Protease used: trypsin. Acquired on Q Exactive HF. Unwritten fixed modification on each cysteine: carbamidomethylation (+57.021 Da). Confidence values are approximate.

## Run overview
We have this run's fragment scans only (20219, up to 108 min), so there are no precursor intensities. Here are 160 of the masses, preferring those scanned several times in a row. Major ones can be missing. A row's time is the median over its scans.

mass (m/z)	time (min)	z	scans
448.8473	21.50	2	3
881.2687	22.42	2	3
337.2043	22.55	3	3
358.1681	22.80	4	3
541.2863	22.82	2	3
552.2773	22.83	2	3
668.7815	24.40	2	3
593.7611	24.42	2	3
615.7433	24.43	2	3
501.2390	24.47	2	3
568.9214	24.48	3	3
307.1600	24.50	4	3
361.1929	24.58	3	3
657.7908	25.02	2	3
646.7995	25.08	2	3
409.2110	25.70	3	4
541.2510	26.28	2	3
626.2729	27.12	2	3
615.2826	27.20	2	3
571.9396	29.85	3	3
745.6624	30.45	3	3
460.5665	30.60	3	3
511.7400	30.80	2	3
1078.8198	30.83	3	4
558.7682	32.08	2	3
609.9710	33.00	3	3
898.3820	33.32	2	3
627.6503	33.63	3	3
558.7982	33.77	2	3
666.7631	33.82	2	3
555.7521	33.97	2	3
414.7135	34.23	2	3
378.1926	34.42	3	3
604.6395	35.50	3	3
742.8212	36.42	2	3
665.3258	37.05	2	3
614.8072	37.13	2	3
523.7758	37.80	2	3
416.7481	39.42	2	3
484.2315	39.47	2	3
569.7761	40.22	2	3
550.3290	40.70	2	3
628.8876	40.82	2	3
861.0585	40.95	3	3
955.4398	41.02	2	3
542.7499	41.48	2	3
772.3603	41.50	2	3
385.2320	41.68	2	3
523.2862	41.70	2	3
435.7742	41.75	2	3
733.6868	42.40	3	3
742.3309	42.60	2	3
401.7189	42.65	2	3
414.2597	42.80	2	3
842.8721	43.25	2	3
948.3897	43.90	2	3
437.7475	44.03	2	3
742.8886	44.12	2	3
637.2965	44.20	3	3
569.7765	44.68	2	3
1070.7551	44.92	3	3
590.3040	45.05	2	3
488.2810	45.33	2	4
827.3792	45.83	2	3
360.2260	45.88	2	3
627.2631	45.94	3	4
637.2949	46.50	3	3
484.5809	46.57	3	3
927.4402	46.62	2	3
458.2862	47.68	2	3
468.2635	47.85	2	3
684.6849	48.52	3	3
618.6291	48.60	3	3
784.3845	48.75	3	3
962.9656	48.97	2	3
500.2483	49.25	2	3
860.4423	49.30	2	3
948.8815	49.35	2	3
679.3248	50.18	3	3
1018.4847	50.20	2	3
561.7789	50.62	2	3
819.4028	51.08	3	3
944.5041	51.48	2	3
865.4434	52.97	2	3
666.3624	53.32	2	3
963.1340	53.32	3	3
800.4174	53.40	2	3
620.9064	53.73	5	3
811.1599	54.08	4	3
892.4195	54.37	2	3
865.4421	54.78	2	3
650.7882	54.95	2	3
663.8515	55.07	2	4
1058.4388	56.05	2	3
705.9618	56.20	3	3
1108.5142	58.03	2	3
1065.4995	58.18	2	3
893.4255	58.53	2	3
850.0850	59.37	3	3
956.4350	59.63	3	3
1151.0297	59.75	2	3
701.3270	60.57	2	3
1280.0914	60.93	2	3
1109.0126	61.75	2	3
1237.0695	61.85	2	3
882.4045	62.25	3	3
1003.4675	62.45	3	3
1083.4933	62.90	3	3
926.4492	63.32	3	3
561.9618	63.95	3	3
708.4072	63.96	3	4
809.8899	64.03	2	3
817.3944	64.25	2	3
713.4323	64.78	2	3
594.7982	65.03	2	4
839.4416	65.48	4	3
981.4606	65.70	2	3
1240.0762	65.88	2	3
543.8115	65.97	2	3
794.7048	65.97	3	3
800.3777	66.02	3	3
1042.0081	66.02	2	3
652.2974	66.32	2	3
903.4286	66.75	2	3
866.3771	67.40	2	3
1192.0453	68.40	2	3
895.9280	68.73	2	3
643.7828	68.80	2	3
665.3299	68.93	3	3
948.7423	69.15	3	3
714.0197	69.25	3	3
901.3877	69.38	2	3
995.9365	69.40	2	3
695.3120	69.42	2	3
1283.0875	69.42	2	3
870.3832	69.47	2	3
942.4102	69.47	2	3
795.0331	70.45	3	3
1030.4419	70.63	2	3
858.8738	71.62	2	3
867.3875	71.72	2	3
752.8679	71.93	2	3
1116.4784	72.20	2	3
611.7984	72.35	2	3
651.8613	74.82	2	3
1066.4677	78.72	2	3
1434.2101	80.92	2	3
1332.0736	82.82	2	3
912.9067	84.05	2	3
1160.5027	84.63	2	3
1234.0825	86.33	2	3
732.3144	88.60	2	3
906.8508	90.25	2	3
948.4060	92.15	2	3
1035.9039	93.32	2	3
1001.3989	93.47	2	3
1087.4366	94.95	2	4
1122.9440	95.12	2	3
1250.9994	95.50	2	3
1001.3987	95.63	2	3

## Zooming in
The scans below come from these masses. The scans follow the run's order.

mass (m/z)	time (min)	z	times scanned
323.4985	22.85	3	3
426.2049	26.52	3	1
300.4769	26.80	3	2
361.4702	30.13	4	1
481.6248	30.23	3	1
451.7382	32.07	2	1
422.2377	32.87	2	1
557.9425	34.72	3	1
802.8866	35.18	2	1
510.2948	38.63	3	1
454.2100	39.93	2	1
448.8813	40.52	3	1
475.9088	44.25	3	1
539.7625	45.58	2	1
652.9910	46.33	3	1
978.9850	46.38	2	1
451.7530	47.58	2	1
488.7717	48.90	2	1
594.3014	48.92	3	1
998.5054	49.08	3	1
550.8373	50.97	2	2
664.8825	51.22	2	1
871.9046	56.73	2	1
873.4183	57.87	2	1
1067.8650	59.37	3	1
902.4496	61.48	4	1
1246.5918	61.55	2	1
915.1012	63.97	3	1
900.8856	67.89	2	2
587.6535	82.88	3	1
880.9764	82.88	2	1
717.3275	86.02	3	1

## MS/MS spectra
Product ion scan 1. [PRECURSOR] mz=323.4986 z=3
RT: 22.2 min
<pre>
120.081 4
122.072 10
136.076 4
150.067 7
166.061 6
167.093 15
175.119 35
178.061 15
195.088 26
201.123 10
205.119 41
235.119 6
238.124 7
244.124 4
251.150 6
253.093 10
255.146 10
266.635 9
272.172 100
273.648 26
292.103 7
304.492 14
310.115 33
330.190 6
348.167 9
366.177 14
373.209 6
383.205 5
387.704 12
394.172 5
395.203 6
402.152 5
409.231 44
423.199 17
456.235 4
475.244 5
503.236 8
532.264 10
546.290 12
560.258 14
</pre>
Best match: DETLTHPR
Posterior probability: 0.35
Next best: GHWRDAAR (0.25)
The fragments do not clearly separate these candidates.
Fragment annotation, assuming the first: {"y1": 175.119, "y3^2": 205.119, "int HP": 235.119, "y2-NH3": 255.146, "y2": 272.172, "y3": 409.231, "a5": 532.264, "b5": 560.258}

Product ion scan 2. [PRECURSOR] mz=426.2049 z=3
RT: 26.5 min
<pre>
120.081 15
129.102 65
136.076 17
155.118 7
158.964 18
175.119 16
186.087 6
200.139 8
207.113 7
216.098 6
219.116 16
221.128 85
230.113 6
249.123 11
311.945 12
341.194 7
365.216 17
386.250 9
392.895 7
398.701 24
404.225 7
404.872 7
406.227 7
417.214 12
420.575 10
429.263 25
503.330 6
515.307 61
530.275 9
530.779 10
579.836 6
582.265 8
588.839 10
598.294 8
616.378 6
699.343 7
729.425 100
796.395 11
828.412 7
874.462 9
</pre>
Best match: M(+15.99)VYAPTQEHGK
Posterior probability: 0.90
Fragment annotation: {"y1-H2O": 129.102, "immonium Y": 136.076, "a2": 219.116, "y3": 341.194, "y7^2": 398.701, "p-CH4SO^3": 404.872, "b4-CH4SO": 417.214, "y5": 598.294, "y6": 699.343, "y7": 796.395}

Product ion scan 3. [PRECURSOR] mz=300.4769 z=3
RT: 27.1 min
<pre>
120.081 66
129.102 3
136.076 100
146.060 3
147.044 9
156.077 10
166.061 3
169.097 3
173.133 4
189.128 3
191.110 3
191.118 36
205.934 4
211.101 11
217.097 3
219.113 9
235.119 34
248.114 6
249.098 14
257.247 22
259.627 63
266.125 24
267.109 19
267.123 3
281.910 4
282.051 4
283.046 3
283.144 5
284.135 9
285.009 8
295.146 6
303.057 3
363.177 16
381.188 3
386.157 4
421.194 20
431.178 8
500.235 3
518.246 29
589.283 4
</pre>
Best match: unknown

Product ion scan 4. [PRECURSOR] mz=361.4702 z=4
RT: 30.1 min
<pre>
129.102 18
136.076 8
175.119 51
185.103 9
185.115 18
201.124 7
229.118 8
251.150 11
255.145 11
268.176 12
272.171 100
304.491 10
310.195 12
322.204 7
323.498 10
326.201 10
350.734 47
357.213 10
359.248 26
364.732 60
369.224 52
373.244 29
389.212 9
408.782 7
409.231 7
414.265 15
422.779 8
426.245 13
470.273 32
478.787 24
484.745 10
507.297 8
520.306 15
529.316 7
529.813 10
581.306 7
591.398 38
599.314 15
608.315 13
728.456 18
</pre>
Best match: KRPLLHVETPPR
Posterior probability: 0.99
Fragment annotation: {"y1": 175.119, "y3^2": 185.115, "int VE-CO": 201.124, "int VE": 229.118, "int LH": 251.150, "y2-NH3": 255.145, "b2-NH3": 268.176, "y2": 272.171, "p-NH3^4": 357.213, "b6-NH3^2": 364.732, "y3": 369.224, "b6^2": 373.244, "b7-NH3^2": 414.265, "b7^2": 422.779, "y4": 470.273, "b8-NH3^2": 478.787, "b9-NH3^2": 529.316, "y5-H2O": 581.306, "b5-NH3": 591.398, "y5": 599.314, "b6-NH3": 728.456}

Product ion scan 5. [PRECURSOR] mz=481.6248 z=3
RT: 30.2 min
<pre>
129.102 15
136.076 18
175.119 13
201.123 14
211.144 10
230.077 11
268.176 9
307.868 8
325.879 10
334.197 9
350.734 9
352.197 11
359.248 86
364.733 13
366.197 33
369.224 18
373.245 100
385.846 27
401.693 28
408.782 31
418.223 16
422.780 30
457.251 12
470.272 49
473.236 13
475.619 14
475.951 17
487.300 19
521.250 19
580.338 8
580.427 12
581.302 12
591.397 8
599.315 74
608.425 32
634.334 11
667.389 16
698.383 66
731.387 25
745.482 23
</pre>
The same neutral mass as scan 4, in a different charge state and at about the same time. Shared peaks include scan 4's b6^2, b7^2, y1, y3, y4 and y5.
Best match: KRPLLHVETPPR
Posterior probability: 0.99
Fragment annotation: {"y1": 175.119, "int PL": 211.144, "b2-NH3": 268.176, "y3-NH3": 352.197, "b6-NH3^2": 364.733, "y3": 369.224, "b6^2": 373.245, "y7^2": 418.223, "b7^2": 422.780, "y4": 470.272, "p-H2O^3": 475.619, "p-NH3^3": 475.951, "b8^2": 487.300, "a5": 580.427, "y5-H2O": 581.302, "b5-NH3": 591.397, "y5": 599.315, "b5": 608.425, "y6": 698.383, "b6": 745.482}

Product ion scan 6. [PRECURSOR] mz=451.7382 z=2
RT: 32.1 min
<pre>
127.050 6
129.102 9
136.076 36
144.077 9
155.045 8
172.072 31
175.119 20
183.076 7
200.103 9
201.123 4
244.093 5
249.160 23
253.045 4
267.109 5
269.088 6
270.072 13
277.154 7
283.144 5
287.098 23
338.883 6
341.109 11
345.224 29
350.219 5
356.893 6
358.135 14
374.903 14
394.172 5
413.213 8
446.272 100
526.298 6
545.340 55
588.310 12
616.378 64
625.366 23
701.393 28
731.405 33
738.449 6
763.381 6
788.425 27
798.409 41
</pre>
Best match: NGDAISGLR
Posterior probability: 0.99
Fragment annotation: {"a2": 144.077, "b2-NH3": 155.045, "b2": 172.072, "y1": 175.119, "int IS": 201.123, "int GDA": 244.093, "b3-H2O": 269.088, "b3-NH3": 270.072, "b3": 287.098, "b4-NH3": 341.109, "y3": 345.224, "b4": 358.135, "y5": 545.340, "y6": 616.378, "y7": 731.405, "y8": 788.425}

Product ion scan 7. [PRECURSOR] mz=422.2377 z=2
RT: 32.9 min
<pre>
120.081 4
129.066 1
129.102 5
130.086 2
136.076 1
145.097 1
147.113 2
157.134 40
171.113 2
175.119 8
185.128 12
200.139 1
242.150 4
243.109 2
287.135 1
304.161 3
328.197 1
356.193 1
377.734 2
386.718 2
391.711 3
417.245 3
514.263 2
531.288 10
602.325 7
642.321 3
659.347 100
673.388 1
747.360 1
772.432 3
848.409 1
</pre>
Best match: ALGANIER
Posterior probability: 0.99
Fragment annotation: {"int GA": 129.066, "a2": 157.134, "int LG": 171.113, "y1": 175.119, "b2": 185.128, "b3": 242.150, "int GAN": 243.109, "y2-NH3": 287.135, "y2": 304.161, "int LGAN": 356.193, "y7^2": 386.718, "y3": 417.245, "y4-NH3": 514.263, "y4": 531.288, "y5": 602.325, "y6-NH3": 642.321, "y6": 659.347, "y7": 772.432}

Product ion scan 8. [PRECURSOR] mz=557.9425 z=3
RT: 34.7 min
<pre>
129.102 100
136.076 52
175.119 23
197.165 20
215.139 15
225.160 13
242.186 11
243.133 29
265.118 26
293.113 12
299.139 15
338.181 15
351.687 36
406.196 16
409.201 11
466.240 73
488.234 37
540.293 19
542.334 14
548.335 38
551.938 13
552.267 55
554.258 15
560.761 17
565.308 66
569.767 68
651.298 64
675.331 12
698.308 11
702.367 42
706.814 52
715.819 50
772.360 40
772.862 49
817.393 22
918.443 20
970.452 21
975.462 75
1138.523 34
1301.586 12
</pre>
Best match: KLEYYGTDHVQYR
Posterior probability: 0.99
Fragment annotation: {"immonium Y": 136.076, "y1": 175.119, "int LE-CO": 215.139, "b2-NH3": 225.160, "b2": 242.186, "int LE": 243.133, "int EY-CO": 265.118, "int EY": 293.113, "y2": 338.181, "y5^2": 351.687, "int LEY": 406.196, "y6^2": 409.201, "y3": 466.240, "y8^2": 488.234, "p-H2O^3": 551.938, "p-NH3^3": 552.267, "b9^2": 554.258, "y9-H2O^2": 560.761, "y4": 565.308, "y9^2": 569.767, "y10^2": 651.298, "y5": 702.367, "y11-H2O^2": 706.814, "y11^2": 715.819, "y12^2": 772.360, "y12^2 iso1": 772.862, "y6": 817.393, "y7": 918.443, "b8": 970.452, "y8": 975.462, "y9": 1138.523, "y10": 1301.586}

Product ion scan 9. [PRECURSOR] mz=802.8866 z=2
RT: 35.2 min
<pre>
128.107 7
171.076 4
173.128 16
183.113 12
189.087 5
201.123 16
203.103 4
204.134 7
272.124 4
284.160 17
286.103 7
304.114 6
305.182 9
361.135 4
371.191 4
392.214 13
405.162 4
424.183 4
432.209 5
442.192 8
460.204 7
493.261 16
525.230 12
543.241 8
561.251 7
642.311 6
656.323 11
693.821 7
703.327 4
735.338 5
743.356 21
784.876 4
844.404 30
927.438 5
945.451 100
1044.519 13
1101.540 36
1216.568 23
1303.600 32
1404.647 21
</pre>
Best match: VTTSDGVTTSYTSTGK
Posterior probability: 0.99
Fragment annotation: {"int TS-H2O": 171.076, "a2": 173.128, "b2-H2O": 183.113, "int TS": 189.087, "b2": 201.123, "int TT": 203.103, "y2": 204.134, "int DGV": 272.124, "b3-H2O": 284.160, "int TSD-H2O": 286.103, "int TSD": 304.114, "y3": 305.182, "int TSDG": 361.135, "b4-H2O": 371.191, "y4": 392.214, "int TTSD": 405.162, "y5": 493.261, "b6-H2O": 543.241, "b6": 561.251, "b7-H2O": 642.311, "y6": 656.323, "y14-H2O^2": 693.821, "y7": 743.356, "y8": 844.404, "y9-H2O": 927.438, "y9": 945.451, "y10": 1044.519, "y11": 1101.540, "y12": 1216.568, "y13": 1303.600, "y14": 1404.647}

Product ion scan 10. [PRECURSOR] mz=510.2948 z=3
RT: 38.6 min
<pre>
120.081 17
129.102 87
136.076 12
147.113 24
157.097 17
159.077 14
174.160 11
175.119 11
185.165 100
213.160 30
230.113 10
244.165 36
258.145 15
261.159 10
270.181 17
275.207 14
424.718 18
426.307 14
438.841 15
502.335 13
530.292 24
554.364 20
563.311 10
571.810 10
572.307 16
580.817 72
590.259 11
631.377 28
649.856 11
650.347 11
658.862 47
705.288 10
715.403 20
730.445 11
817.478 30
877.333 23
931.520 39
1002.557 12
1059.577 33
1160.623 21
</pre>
Best match: VLGVTGANSVENIKK
Posterior probability: 0.99
Fragment annotation: {"y1-H2O": 129.102, "y1": 147.113, "int GV": 157.097, "int TG": 159.077, "a2": 185.165, "b2": 213.160, "int TGA": 230.113, "int GVT": 258.145, "b3": 270.181, "y2": 275.207, "y4": 502.335, "y10^2": 530.292, "y11-H2O^2": 571.810, "y11-NH3^2": 572.307, "y11^2": 580.817, "y5": 631.377, "y13-H2O^2": 649.856, "y13-NH3^2": 650.347, "y13^2": 658.862, "y14^2": 715.403, "y6": 730.445, "y7": 817.478, "y8": 931.520, "y9": 1002.557, "y10": 1059.577, "y11": 1160.623}

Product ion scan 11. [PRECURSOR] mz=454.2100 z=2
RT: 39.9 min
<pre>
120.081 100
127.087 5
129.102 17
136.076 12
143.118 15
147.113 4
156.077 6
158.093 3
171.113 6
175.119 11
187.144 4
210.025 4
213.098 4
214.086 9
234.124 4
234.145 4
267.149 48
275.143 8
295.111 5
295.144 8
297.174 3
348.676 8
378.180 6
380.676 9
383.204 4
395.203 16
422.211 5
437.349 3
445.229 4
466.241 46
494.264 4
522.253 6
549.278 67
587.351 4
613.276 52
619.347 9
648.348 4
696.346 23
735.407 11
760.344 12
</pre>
Best match: FFM(+15.99)AGYR
Posterior probability: 0.99
Fragment annotation: {"immonium F": 120.081, "immonium Y": 136.076, "y1-NH3": 158.093, "y1": 175.119, "a2": 267.149, "int FM(+15.99)": 295.111, "b2": 295.144, "y6-CH4SO^2": 348.676, "y3-NH3": 378.180, "y6^2": 380.676, "y3": 395.203, "p-CH4SO^2": 422.211, "y4": 466.241, "y5-CH4SO": 549.278, "y5": 613.276, "y6-CH4SO": 696.346, "y6": 760.344}

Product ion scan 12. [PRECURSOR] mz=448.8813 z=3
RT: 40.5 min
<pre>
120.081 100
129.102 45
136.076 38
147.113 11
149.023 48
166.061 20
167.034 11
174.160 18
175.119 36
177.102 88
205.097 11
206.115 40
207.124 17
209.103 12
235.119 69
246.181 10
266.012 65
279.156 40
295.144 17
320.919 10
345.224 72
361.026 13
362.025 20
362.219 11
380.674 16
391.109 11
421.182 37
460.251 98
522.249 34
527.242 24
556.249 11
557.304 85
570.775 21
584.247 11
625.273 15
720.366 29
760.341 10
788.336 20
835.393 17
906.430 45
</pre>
Best match: GFPHADYPDAVR
Posterior probability: 0.99
Fragment annotation: {"immonium F": 120.081, "immonium Y": 136.076, "y1": 175.119, "a2": 177.102, "b2": 205.097, "int PH-CO": 207.124, "int HA": 209.103, "int PH": 235.119, "y5^2": 279.156, "y3": 345.224, "int PHAD": 421.182, "y4": 460.251, "y9^2": 522.249, "y5": 557.304, "y10^2": 570.775, "int PHADY": 584.247, "b6": 625.273, "y6": 720.366, "a7": 760.341, "b7": 788.336, "y7": 835.393, "y8": 906.430}

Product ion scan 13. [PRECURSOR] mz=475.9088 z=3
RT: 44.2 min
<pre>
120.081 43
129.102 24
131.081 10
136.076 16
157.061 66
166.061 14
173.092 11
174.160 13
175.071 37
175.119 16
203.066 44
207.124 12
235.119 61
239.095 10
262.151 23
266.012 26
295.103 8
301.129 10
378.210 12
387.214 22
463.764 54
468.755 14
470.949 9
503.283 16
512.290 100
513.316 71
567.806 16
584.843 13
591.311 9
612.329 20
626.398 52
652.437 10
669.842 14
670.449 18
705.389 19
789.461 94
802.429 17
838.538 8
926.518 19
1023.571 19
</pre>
Best match: SDAEPHYLPQLR
Posterior probability: 0.99
Fragment annotation: {"immonium Y": 136.076, "a2": 175.071, "y1": 175.119, "b2": 203.066, "int PH-CO": 207.124, "int PH": 235.119, "int HY": 301.129, "y7^2": 463.764, "y8^2": 512.290, "y4": 513.316, "y9-H2O^2": 567.806, "y10^2": 612.329, "y5": 626.398, "y11^2": 669.842, "y6": 789.461, "y7": 926.518, "y8": 1023.571}

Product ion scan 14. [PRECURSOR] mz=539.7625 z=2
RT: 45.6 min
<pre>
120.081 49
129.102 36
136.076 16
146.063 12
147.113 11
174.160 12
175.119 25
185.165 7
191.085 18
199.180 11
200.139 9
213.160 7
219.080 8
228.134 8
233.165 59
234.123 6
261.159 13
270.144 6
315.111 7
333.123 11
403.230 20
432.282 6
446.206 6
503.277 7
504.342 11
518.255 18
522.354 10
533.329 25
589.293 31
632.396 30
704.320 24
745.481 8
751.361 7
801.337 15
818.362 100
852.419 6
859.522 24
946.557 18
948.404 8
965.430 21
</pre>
Best match: LFNDADIDR
Posterior probability: 0.99
Fragment annotation: {"immonium F": 120.081, "y1": 175.119, "a2": 233.165, "b2": 261.159, "y3": 403.230, "y4": 518.255, "y5": 589.293, "y6": 704.320, "y7-NH3": 801.337, "y7": 818.362, "y8-NH3": 948.404, "y8": 965.430}

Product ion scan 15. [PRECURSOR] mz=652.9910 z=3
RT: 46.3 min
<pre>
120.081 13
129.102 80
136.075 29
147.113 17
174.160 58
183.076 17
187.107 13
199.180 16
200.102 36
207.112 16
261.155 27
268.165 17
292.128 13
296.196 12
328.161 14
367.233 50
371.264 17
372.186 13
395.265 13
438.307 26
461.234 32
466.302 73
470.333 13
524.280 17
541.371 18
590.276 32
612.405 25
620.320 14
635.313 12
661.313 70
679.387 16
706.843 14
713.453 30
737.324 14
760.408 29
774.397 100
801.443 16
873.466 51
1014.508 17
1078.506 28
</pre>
Best match: AQQTLDANNQVLAEAENK
Posterior probability: 0.99
Fragment annotation: {"y1-H2O": 129.102, "y1": 147.113, "b2-NH3": 183.076, "b2": 200.102, "y2": 261.155, "b3": 328.161, "y3-H2O": 372.186, "y4": 461.234, "b5-H2O": 524.280, "y5": 590.276, "y6": 661.313, "y7": 774.397, "y8": 873.466}

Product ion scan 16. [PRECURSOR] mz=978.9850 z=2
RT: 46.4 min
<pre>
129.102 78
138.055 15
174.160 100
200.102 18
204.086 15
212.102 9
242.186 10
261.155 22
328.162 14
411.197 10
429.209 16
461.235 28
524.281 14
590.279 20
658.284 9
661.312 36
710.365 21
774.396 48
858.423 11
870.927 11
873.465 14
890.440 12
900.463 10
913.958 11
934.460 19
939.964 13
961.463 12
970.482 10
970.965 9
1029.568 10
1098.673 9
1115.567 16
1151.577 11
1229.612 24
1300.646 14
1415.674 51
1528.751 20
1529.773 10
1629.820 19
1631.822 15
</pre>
Same neutral mass as scan 15, at another charge and at about the same time. Shared peaks include scan 15's b2, b3, y2, y4, y5, y6, y7 and y8.
Best match: AQQTLDANNQVLAEAENK
Posterior probability: 0.99
Fragment annotation: {"y1-H2O": 129.102, "b2": 200.102, "y2": 261.155, "b3": 328.162, "b4-H2O": 411.197, "b4": 429.209, "y4": 461.235, "b5-H2O": 524.281, "y5": 590.279, "y6": 661.312, "y7": 774.396, "y16-NH3^2": 870.927, "y8": 873.465, "y17-H2O^2": 934.460, "y10": 1115.567, "y11": 1229.612, "y12": 1300.646, "y13": 1415.674, "y14": 1528.751, "y15": 1629.820}

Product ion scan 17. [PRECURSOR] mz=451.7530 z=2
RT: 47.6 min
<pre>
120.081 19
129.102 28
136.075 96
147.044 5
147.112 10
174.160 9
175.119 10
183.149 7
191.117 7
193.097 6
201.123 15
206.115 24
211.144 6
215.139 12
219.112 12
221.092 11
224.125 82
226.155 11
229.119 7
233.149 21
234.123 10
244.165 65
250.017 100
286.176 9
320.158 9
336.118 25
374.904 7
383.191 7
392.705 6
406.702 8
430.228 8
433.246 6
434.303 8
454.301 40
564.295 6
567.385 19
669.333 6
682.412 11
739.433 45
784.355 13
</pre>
Best match: YGDIPLPK
Posterior probability: 0.99
Fragment annotation: {"y1-H2O": 129.102, "immonium Y": 136.075, "y1": 147.112, "int IP-CO": 183.149, "a2": 193.097, "int DI-CO": 201.123, "int IP": 211.144, "b2": 221.092, "y2-H2O": 226.155, "int DI": 229.119, "y2": 244.165, "b3": 336.118, "int GDIP": 383.191, "y4": 454.301, "y5": 567.385, "y6": 682.412, "y7": 739.433}

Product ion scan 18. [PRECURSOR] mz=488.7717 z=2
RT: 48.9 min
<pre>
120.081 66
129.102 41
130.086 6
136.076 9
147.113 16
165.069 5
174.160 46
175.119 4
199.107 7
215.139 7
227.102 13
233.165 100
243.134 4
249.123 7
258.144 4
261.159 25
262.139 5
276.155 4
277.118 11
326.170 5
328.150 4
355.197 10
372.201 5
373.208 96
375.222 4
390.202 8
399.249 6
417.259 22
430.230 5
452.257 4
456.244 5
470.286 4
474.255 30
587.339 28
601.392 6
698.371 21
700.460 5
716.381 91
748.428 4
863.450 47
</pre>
Best match: IFETIPEK
Posterior probability: 0.95
Fragment annotation: {"immonium F": 120.081, "y1-H2O": 129.102, "y1-NH3": 130.086, "y1": 147.113, "int PE-CO": 199.107, "int TI": 215.139, "int PE": 227.102, "a2": 233.165, "int FE-CO": 249.123, "y2-H2O": 258.144, "b2": 261.159, "y2": 276.155, "int FE": 277.118, "y3-H2O": 355.197, "y3": 373.208, "b3": 390.202, "y5": 587.339, "y6-H2O": 698.371, "y6": 716.381, "y7": 863.450}

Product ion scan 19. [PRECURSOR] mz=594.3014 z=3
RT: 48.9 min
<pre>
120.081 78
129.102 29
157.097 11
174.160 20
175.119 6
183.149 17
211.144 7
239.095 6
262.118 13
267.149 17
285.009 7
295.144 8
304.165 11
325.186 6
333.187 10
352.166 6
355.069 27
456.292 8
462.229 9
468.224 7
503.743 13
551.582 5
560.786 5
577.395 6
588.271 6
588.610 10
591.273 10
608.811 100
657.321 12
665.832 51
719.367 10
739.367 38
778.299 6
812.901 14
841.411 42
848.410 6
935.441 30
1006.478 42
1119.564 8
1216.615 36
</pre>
Best match: VGFFNPIASEKEEGTR
Posterior probability: 0.99
Fragment annotation: {"immonium F": 120.081, "a2": 129.102, "b2": 157.097, "y1": 175.119, "int PI-CO": 183.149, "int PI": 211.144, "int FN": 262.118, "int FF-CO": 267.149, "int FF": 295.144, "b3": 304.165, "int NPI": 325.186, "y3": 333.187, "int GFF": 352.166, "y4": 462.229, "y8^2": 468.224, "y9^2": 503.743, "y5": 591.273, "y11^2": 608.811, "y12-NH3^2": 657.321, "y12^2": 665.832, "y6": 719.367, "y13^2": 739.367, "y14^2": 812.901, "y15^2": 841.411, "y7": 848.410, "y8": 935.441, "y9": 1006.478, "y10": 1119.564, "y11": 1216.615}

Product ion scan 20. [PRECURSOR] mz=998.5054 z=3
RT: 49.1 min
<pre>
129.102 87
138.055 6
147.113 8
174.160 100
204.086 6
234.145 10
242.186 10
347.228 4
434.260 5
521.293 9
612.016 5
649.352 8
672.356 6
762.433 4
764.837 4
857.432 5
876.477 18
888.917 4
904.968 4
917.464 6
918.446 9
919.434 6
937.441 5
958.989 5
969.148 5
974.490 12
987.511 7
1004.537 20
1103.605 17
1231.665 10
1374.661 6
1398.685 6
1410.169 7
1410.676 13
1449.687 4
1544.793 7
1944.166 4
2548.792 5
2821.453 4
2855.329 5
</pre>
Best match: ESLKDVGQSTTTTTNAQQVQNLQSSLSK
Posterior probability: 0.99
Fragment annotation: {"y1-H2O": 129.102, "y1": 147.113, "y2": 234.145, "y3": 347.228, "y4": 434.260, "y5": 521.293, "y6": 649.352, "b6": 672.356, "y7": 762.433, "b8": 857.432, "y8": 876.477, "b18-NH3^2": 937.441, "y9-NH3": 987.511, "y9": 1004.537, "y10": 1103.605, "y11": 1231.665, "y14": 1544.793}

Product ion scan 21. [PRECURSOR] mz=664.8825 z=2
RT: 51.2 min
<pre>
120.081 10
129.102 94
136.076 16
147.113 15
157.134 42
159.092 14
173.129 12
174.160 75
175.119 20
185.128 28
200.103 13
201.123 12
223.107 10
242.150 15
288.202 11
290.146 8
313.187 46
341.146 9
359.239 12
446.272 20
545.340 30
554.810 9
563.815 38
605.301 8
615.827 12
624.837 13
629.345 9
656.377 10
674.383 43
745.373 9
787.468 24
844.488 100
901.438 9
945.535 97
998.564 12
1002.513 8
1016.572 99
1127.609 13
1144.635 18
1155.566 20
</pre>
Best match: ALQATGLEVSAIR
Posterior probability: 0.99
Fragment annotation: {"a2": 157.134, "y1": 175.119, "b2": 185.128, "int QA": 200.103, "int LQ": 242.150, "y2": 288.202, "b3": 313.187, "y3": 359.239, "y4": 446.272, "y5": 545.340, "y11-H2O^2": 563.815, "y6": 674.383, "y7": 787.468, "y8": 844.488, "y9": 945.535, "y10-H2O": 998.564, "y10": 1016.572, "y11-NH3": 1127.609, "y11": 1144.635}

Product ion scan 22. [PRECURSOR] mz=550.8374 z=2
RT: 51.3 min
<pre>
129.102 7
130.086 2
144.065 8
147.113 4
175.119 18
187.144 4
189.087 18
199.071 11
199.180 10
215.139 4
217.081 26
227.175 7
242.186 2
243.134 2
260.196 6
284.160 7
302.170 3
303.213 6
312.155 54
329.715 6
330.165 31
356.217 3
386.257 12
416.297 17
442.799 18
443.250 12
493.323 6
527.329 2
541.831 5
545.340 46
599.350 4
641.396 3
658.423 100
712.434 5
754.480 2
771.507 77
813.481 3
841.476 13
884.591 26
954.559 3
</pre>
Best match: LLESLEIKR
Posterior probability: 0.75
Fragment annotation: {"y1": 175.119, "a2": 199.180, "b2": 227.175, "y2": 303.213, "int LES-H2O": 312.155, "y5^2": 329.715, "int LES": 330.165, "b3": 356.217, "y3": 416.297, "b4": 443.250, "y4-H2O": 527.329, "p-H2O^2": 541.831, "y4": 545.340, "y5-NH3": 641.396, "y5": 658.423}

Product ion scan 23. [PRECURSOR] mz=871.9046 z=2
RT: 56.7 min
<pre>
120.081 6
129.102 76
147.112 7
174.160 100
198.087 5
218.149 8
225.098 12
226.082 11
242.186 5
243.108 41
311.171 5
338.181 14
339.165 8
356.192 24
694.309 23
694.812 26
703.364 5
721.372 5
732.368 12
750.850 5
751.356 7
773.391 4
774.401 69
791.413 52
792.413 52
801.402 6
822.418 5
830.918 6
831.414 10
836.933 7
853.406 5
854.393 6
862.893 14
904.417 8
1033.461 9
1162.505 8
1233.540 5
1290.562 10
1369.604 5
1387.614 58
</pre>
Best match: QNLPGAEEGDGFFYAK
Posterior probability: 0.98
Fragment annotation: {"immonium F": 120.081, "y1-H2O": 129.102, "y1": 147.112, "y2": 218.149, "b2-H2O": 225.098, "b2-NH3": 226.082, "b2": 243.108, "b3-H2O": 338.181, "b3-NH3": 339.165, "b3": 356.192, "y13^2": 694.309, "y13^2 iso1": 694.812, "y6": 732.368, "y14^2": 750.850, "y14^2 iso1": 751.356, "p-H2O^2": 862.893, "y8": 904.417, "y9": 1033.461, "y10": 1162.505, "y11": 1233.540, "y12": 1290.562, "y13-H2O": 1369.604, "y13": 1387.614}

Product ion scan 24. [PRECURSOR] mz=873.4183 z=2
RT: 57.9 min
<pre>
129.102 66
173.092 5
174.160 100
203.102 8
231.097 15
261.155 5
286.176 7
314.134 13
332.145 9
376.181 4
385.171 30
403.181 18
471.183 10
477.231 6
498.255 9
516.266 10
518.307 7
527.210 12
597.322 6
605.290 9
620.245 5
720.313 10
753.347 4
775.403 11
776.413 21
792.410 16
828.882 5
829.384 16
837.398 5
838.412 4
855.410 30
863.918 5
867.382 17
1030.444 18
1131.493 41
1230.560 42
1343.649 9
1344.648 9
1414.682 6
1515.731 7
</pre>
Best match: TETAIVTYFDQTDNK
Posterior probability: 0.99
Fragment annotation: {"y1-H2O": 129.102, "int TA": 173.092, "a2": 203.102, "b2": 231.097, "y2": 261.155, "int TAI": 286.176, "b3-H2O": 314.134, "b3": 332.145, "y3": 376.181, "b4-H2O": 385.171, "b4": 403.181, "y4": 477.231, "b5-H2O": 498.255, "b5": 516.266, "int TYFD": 527.210, "b6-H2O": 597.322, "y5": 605.290, "y6": 720.313, "y7": 867.382, "y8": 1030.444, "y9": 1131.493, "y10": 1230.560, "y11": 1343.649, "y11 iso1": 1344.648, "y12": 1414.682, "y13": 1515.731}

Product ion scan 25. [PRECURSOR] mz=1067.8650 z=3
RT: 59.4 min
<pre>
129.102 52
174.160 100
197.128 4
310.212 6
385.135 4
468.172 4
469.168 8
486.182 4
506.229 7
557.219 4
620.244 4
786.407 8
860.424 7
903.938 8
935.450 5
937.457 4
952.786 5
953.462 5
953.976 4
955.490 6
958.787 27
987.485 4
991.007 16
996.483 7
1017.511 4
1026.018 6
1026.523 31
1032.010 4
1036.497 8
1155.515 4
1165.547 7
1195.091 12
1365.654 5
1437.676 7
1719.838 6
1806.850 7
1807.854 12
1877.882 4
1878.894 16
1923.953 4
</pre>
Best match: ITLPGDDTPTDAVVSPSAVTVETAETKPM(+15.99)DK
Posterior probability: 0.90
Fragment annotation: {"y1-H2O": 129.102, "b2-H2O": 197.128, "b3-H2O": 310.212, "int PGDD": 385.135, "int PGDDT": 486.182, "y4": 506.229, "y16^2": 860.424, "y17^2": 903.938, "y8": 935.450, "y18^2": 953.462, "y28^3": 958.787, "y29^3": 996.483, "y9": 1036.497, "y10": 1165.547, "y23^2": 1195.091, "y12": 1365.654, "y28^2": 1437.676, "y16": 1719.838, "y17": 1806.850, "y17 iso1": 1807.854}

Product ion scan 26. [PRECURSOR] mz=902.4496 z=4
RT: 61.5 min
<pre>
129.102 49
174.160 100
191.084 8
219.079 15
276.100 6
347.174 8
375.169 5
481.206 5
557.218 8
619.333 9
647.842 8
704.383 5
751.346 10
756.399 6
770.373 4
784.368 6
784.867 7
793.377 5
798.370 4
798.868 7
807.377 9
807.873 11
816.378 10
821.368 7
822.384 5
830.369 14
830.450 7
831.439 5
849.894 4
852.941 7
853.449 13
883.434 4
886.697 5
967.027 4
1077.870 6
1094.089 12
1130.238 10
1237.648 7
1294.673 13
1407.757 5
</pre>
Best match: M(+15.99)AGVADDEDEELKPGTPVSLQIGPDGIVHSINASK isolated at M+1
Posterior probability: 0.90
Fragment annotation: {"y1-H2O": 129.102, "a2": 191.084, "b2": 219.079, "b3": 276.100, "a4": 347.174, "b4": 375.169, "y13^2": 647.842, "y14^2": 704.383, "y7": 756.399, "y31^3": 1077.870, "y22^2": 1094.089, "y12": 1237.648, "y13": 1294.673, "y14": 1407.757}

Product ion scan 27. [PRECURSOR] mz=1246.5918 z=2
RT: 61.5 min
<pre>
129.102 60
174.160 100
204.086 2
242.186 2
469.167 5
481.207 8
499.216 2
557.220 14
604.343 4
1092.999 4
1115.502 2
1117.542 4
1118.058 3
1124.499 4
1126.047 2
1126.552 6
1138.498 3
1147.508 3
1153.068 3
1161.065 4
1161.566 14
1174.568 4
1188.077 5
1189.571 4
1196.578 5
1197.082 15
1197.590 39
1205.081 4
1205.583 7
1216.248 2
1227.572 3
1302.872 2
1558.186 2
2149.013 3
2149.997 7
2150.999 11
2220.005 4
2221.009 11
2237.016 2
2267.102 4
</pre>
Best match: unassigned

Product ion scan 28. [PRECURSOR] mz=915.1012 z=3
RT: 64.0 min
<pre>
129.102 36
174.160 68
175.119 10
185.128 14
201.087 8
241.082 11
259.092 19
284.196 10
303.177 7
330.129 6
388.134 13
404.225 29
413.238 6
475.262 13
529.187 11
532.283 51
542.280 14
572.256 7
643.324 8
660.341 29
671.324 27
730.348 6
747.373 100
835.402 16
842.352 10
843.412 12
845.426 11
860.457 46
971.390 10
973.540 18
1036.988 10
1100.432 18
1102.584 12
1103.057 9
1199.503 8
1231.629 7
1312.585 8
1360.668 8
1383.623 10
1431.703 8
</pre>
Best match: ALVEEEPSDNDLAEEELLSQGATQR
Posterior probability: 0.99
Fragment annotation: {"y1": 175.119, "b2": 185.128, "int AE": 201.087, "int EE-H2O": 241.082, "int EE": 259.092, "b3": 284.196, "y2": 303.177, "int AEE": 330.129, "int EEE": 388.134, "y3": 404.225, "b4": 413.238, "y4": 475.262, "int PSDND": 529.187, "y5": 532.283, "b5": 542.280, "y6": 660.341, "b6": 671.324, "y7-NH3": 730.348, "y7": 747.373, "y8": 860.457, "y9": 973.540, "y19^2": 1036.988, "y10": 1102.584, "b11": 1199.503, "y11": 1231.629, "b12": 1312.585, "y12": 1360.668, "b13": 1383.623, "y13": 1431.703}

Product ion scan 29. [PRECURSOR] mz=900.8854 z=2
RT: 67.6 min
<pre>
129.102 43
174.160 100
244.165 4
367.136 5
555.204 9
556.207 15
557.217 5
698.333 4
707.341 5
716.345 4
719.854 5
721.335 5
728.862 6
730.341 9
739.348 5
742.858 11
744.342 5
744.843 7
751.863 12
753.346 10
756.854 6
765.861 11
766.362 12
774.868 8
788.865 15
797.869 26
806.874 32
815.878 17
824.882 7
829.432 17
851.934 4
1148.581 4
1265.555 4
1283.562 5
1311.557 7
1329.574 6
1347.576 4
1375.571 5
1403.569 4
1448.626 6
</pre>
Best match: unknown

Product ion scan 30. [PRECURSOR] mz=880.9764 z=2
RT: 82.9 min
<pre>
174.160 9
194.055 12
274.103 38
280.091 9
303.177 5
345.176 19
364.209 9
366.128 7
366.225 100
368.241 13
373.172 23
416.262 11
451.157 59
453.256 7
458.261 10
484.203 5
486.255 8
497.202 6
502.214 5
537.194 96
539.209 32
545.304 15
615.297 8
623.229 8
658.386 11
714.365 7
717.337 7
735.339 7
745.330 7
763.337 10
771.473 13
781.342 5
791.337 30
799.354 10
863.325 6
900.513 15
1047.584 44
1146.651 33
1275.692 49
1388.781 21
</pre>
Best match: TGDVIEVFEIIEIQR
Posterior probability: 0.99
Fragment annotation: {"b3": 274.103, "y2": 303.177, "a4": 345.176, "b4": 373.172, "y3": 416.262, "a5": 458.261, "b5": 486.255, "y4": 545.304, "b6": 615.297, "y5": 658.386, "b7": 714.365, "y6": 771.473, "y7": 900.513, "y8": 1047.584, "y9": 1146.651, "y10": 1275.692, "y11": 1388.781}

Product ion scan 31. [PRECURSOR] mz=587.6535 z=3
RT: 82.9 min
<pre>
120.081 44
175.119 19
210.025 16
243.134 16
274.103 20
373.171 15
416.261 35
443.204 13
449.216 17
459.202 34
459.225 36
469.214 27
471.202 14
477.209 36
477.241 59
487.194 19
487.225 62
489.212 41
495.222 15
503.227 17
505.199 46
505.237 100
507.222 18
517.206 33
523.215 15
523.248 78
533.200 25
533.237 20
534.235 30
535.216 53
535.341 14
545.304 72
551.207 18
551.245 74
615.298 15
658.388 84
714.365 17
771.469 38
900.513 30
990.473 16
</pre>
The same neutral mass as scan 30, in a different charge state and at about the same time. Recurring here: that scan's b4, b6, b7, y3, y4, y5, y6 and y7.
Best match: TGDVIEVFEIIEIQR
Posterior probability: 0.99
Fragment annotation: {"immonium F": 120.081, "y1": 175.119, "b3": 274.103, "b4": 373.171, "y3": 416.261, "y4": 545.304, "b6": 615.298, "y5": 658.388, "b7": 714.365, "y6": 771.469, "y7": 900.513, "b9": 990.473}

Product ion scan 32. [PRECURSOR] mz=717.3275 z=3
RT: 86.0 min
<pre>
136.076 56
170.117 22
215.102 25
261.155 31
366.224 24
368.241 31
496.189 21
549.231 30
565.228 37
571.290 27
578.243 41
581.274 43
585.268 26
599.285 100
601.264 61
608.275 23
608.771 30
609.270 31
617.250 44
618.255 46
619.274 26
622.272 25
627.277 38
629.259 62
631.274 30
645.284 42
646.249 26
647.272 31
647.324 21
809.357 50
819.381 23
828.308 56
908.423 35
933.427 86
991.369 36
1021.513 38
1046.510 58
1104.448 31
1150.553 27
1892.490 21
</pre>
Best match: N(+0.98)M(+15.99)STYVDYIINQIDSDNK
Posterior probability: 0.85
Fragment annotation: {"immonium Y": 136.076, "y2": 261.155, "y10-H2O^2": 571.290, "y5": 578.243, "y7": 819.381, "b7": 828.308, "y8": 933.427, "b8": 991.369, "y9": 1046.510, "b9": 1104.448}

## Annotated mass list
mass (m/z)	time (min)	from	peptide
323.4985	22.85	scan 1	DETLTHPR (only a guess)
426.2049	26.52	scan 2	M(+15.99)VYAPTQEHGK
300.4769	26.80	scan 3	not assigned
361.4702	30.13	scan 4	KRPLLHVETPPR
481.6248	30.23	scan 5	KRPLLHVETPPR
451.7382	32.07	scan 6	NGDAISGLR
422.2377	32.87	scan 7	ALGANIER
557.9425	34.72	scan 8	KLEYYGTDHVQYR
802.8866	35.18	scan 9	VTTSDGVTTSYTSTGK
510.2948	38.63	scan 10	VLGVTGANSVENIKK
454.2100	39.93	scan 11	FFM(+15.99)AGYR
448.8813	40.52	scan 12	GFPHADYPDAVR
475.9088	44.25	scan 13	SDAEPHYLPQLR
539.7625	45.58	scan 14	LFNDADIDR
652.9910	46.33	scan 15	AQQTLDANNQVLAEAENK
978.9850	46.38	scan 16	AQQTLDANNQVLAEAENK
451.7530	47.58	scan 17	YGDIPLPK
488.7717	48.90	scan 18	IFETIPEK
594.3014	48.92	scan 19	VGFFNPIASEKEEGTR
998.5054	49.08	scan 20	ESLKDVGQSTTTTTNAQQVQNLQSSLSK
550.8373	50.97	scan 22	LLESLEIKR (uncertain)
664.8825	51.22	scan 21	ALQATGLEVSAIR
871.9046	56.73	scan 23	QNLPGAEEGDGFFYAK
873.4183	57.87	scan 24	TETAIVTYFDQTDNK
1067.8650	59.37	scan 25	ITLPGDDTPTDAVVSPSAVTVETAETKPM(+15.99)DK
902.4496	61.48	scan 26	M(+15.99)AGVADDEDEELKPGTPVSLQIGPDGIVHSINASK isolated at M+1
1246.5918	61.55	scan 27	not assigned
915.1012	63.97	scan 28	ALVEEEPSDNDLAEEELLSQGATQR
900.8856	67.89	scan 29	not assigned
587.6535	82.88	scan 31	TGDVIEVFEIIEIQR
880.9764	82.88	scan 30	TGDVIEVFEIIEIQR
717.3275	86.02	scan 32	N(+0.98)M(+15.99)STYVDYIINQIDSDNK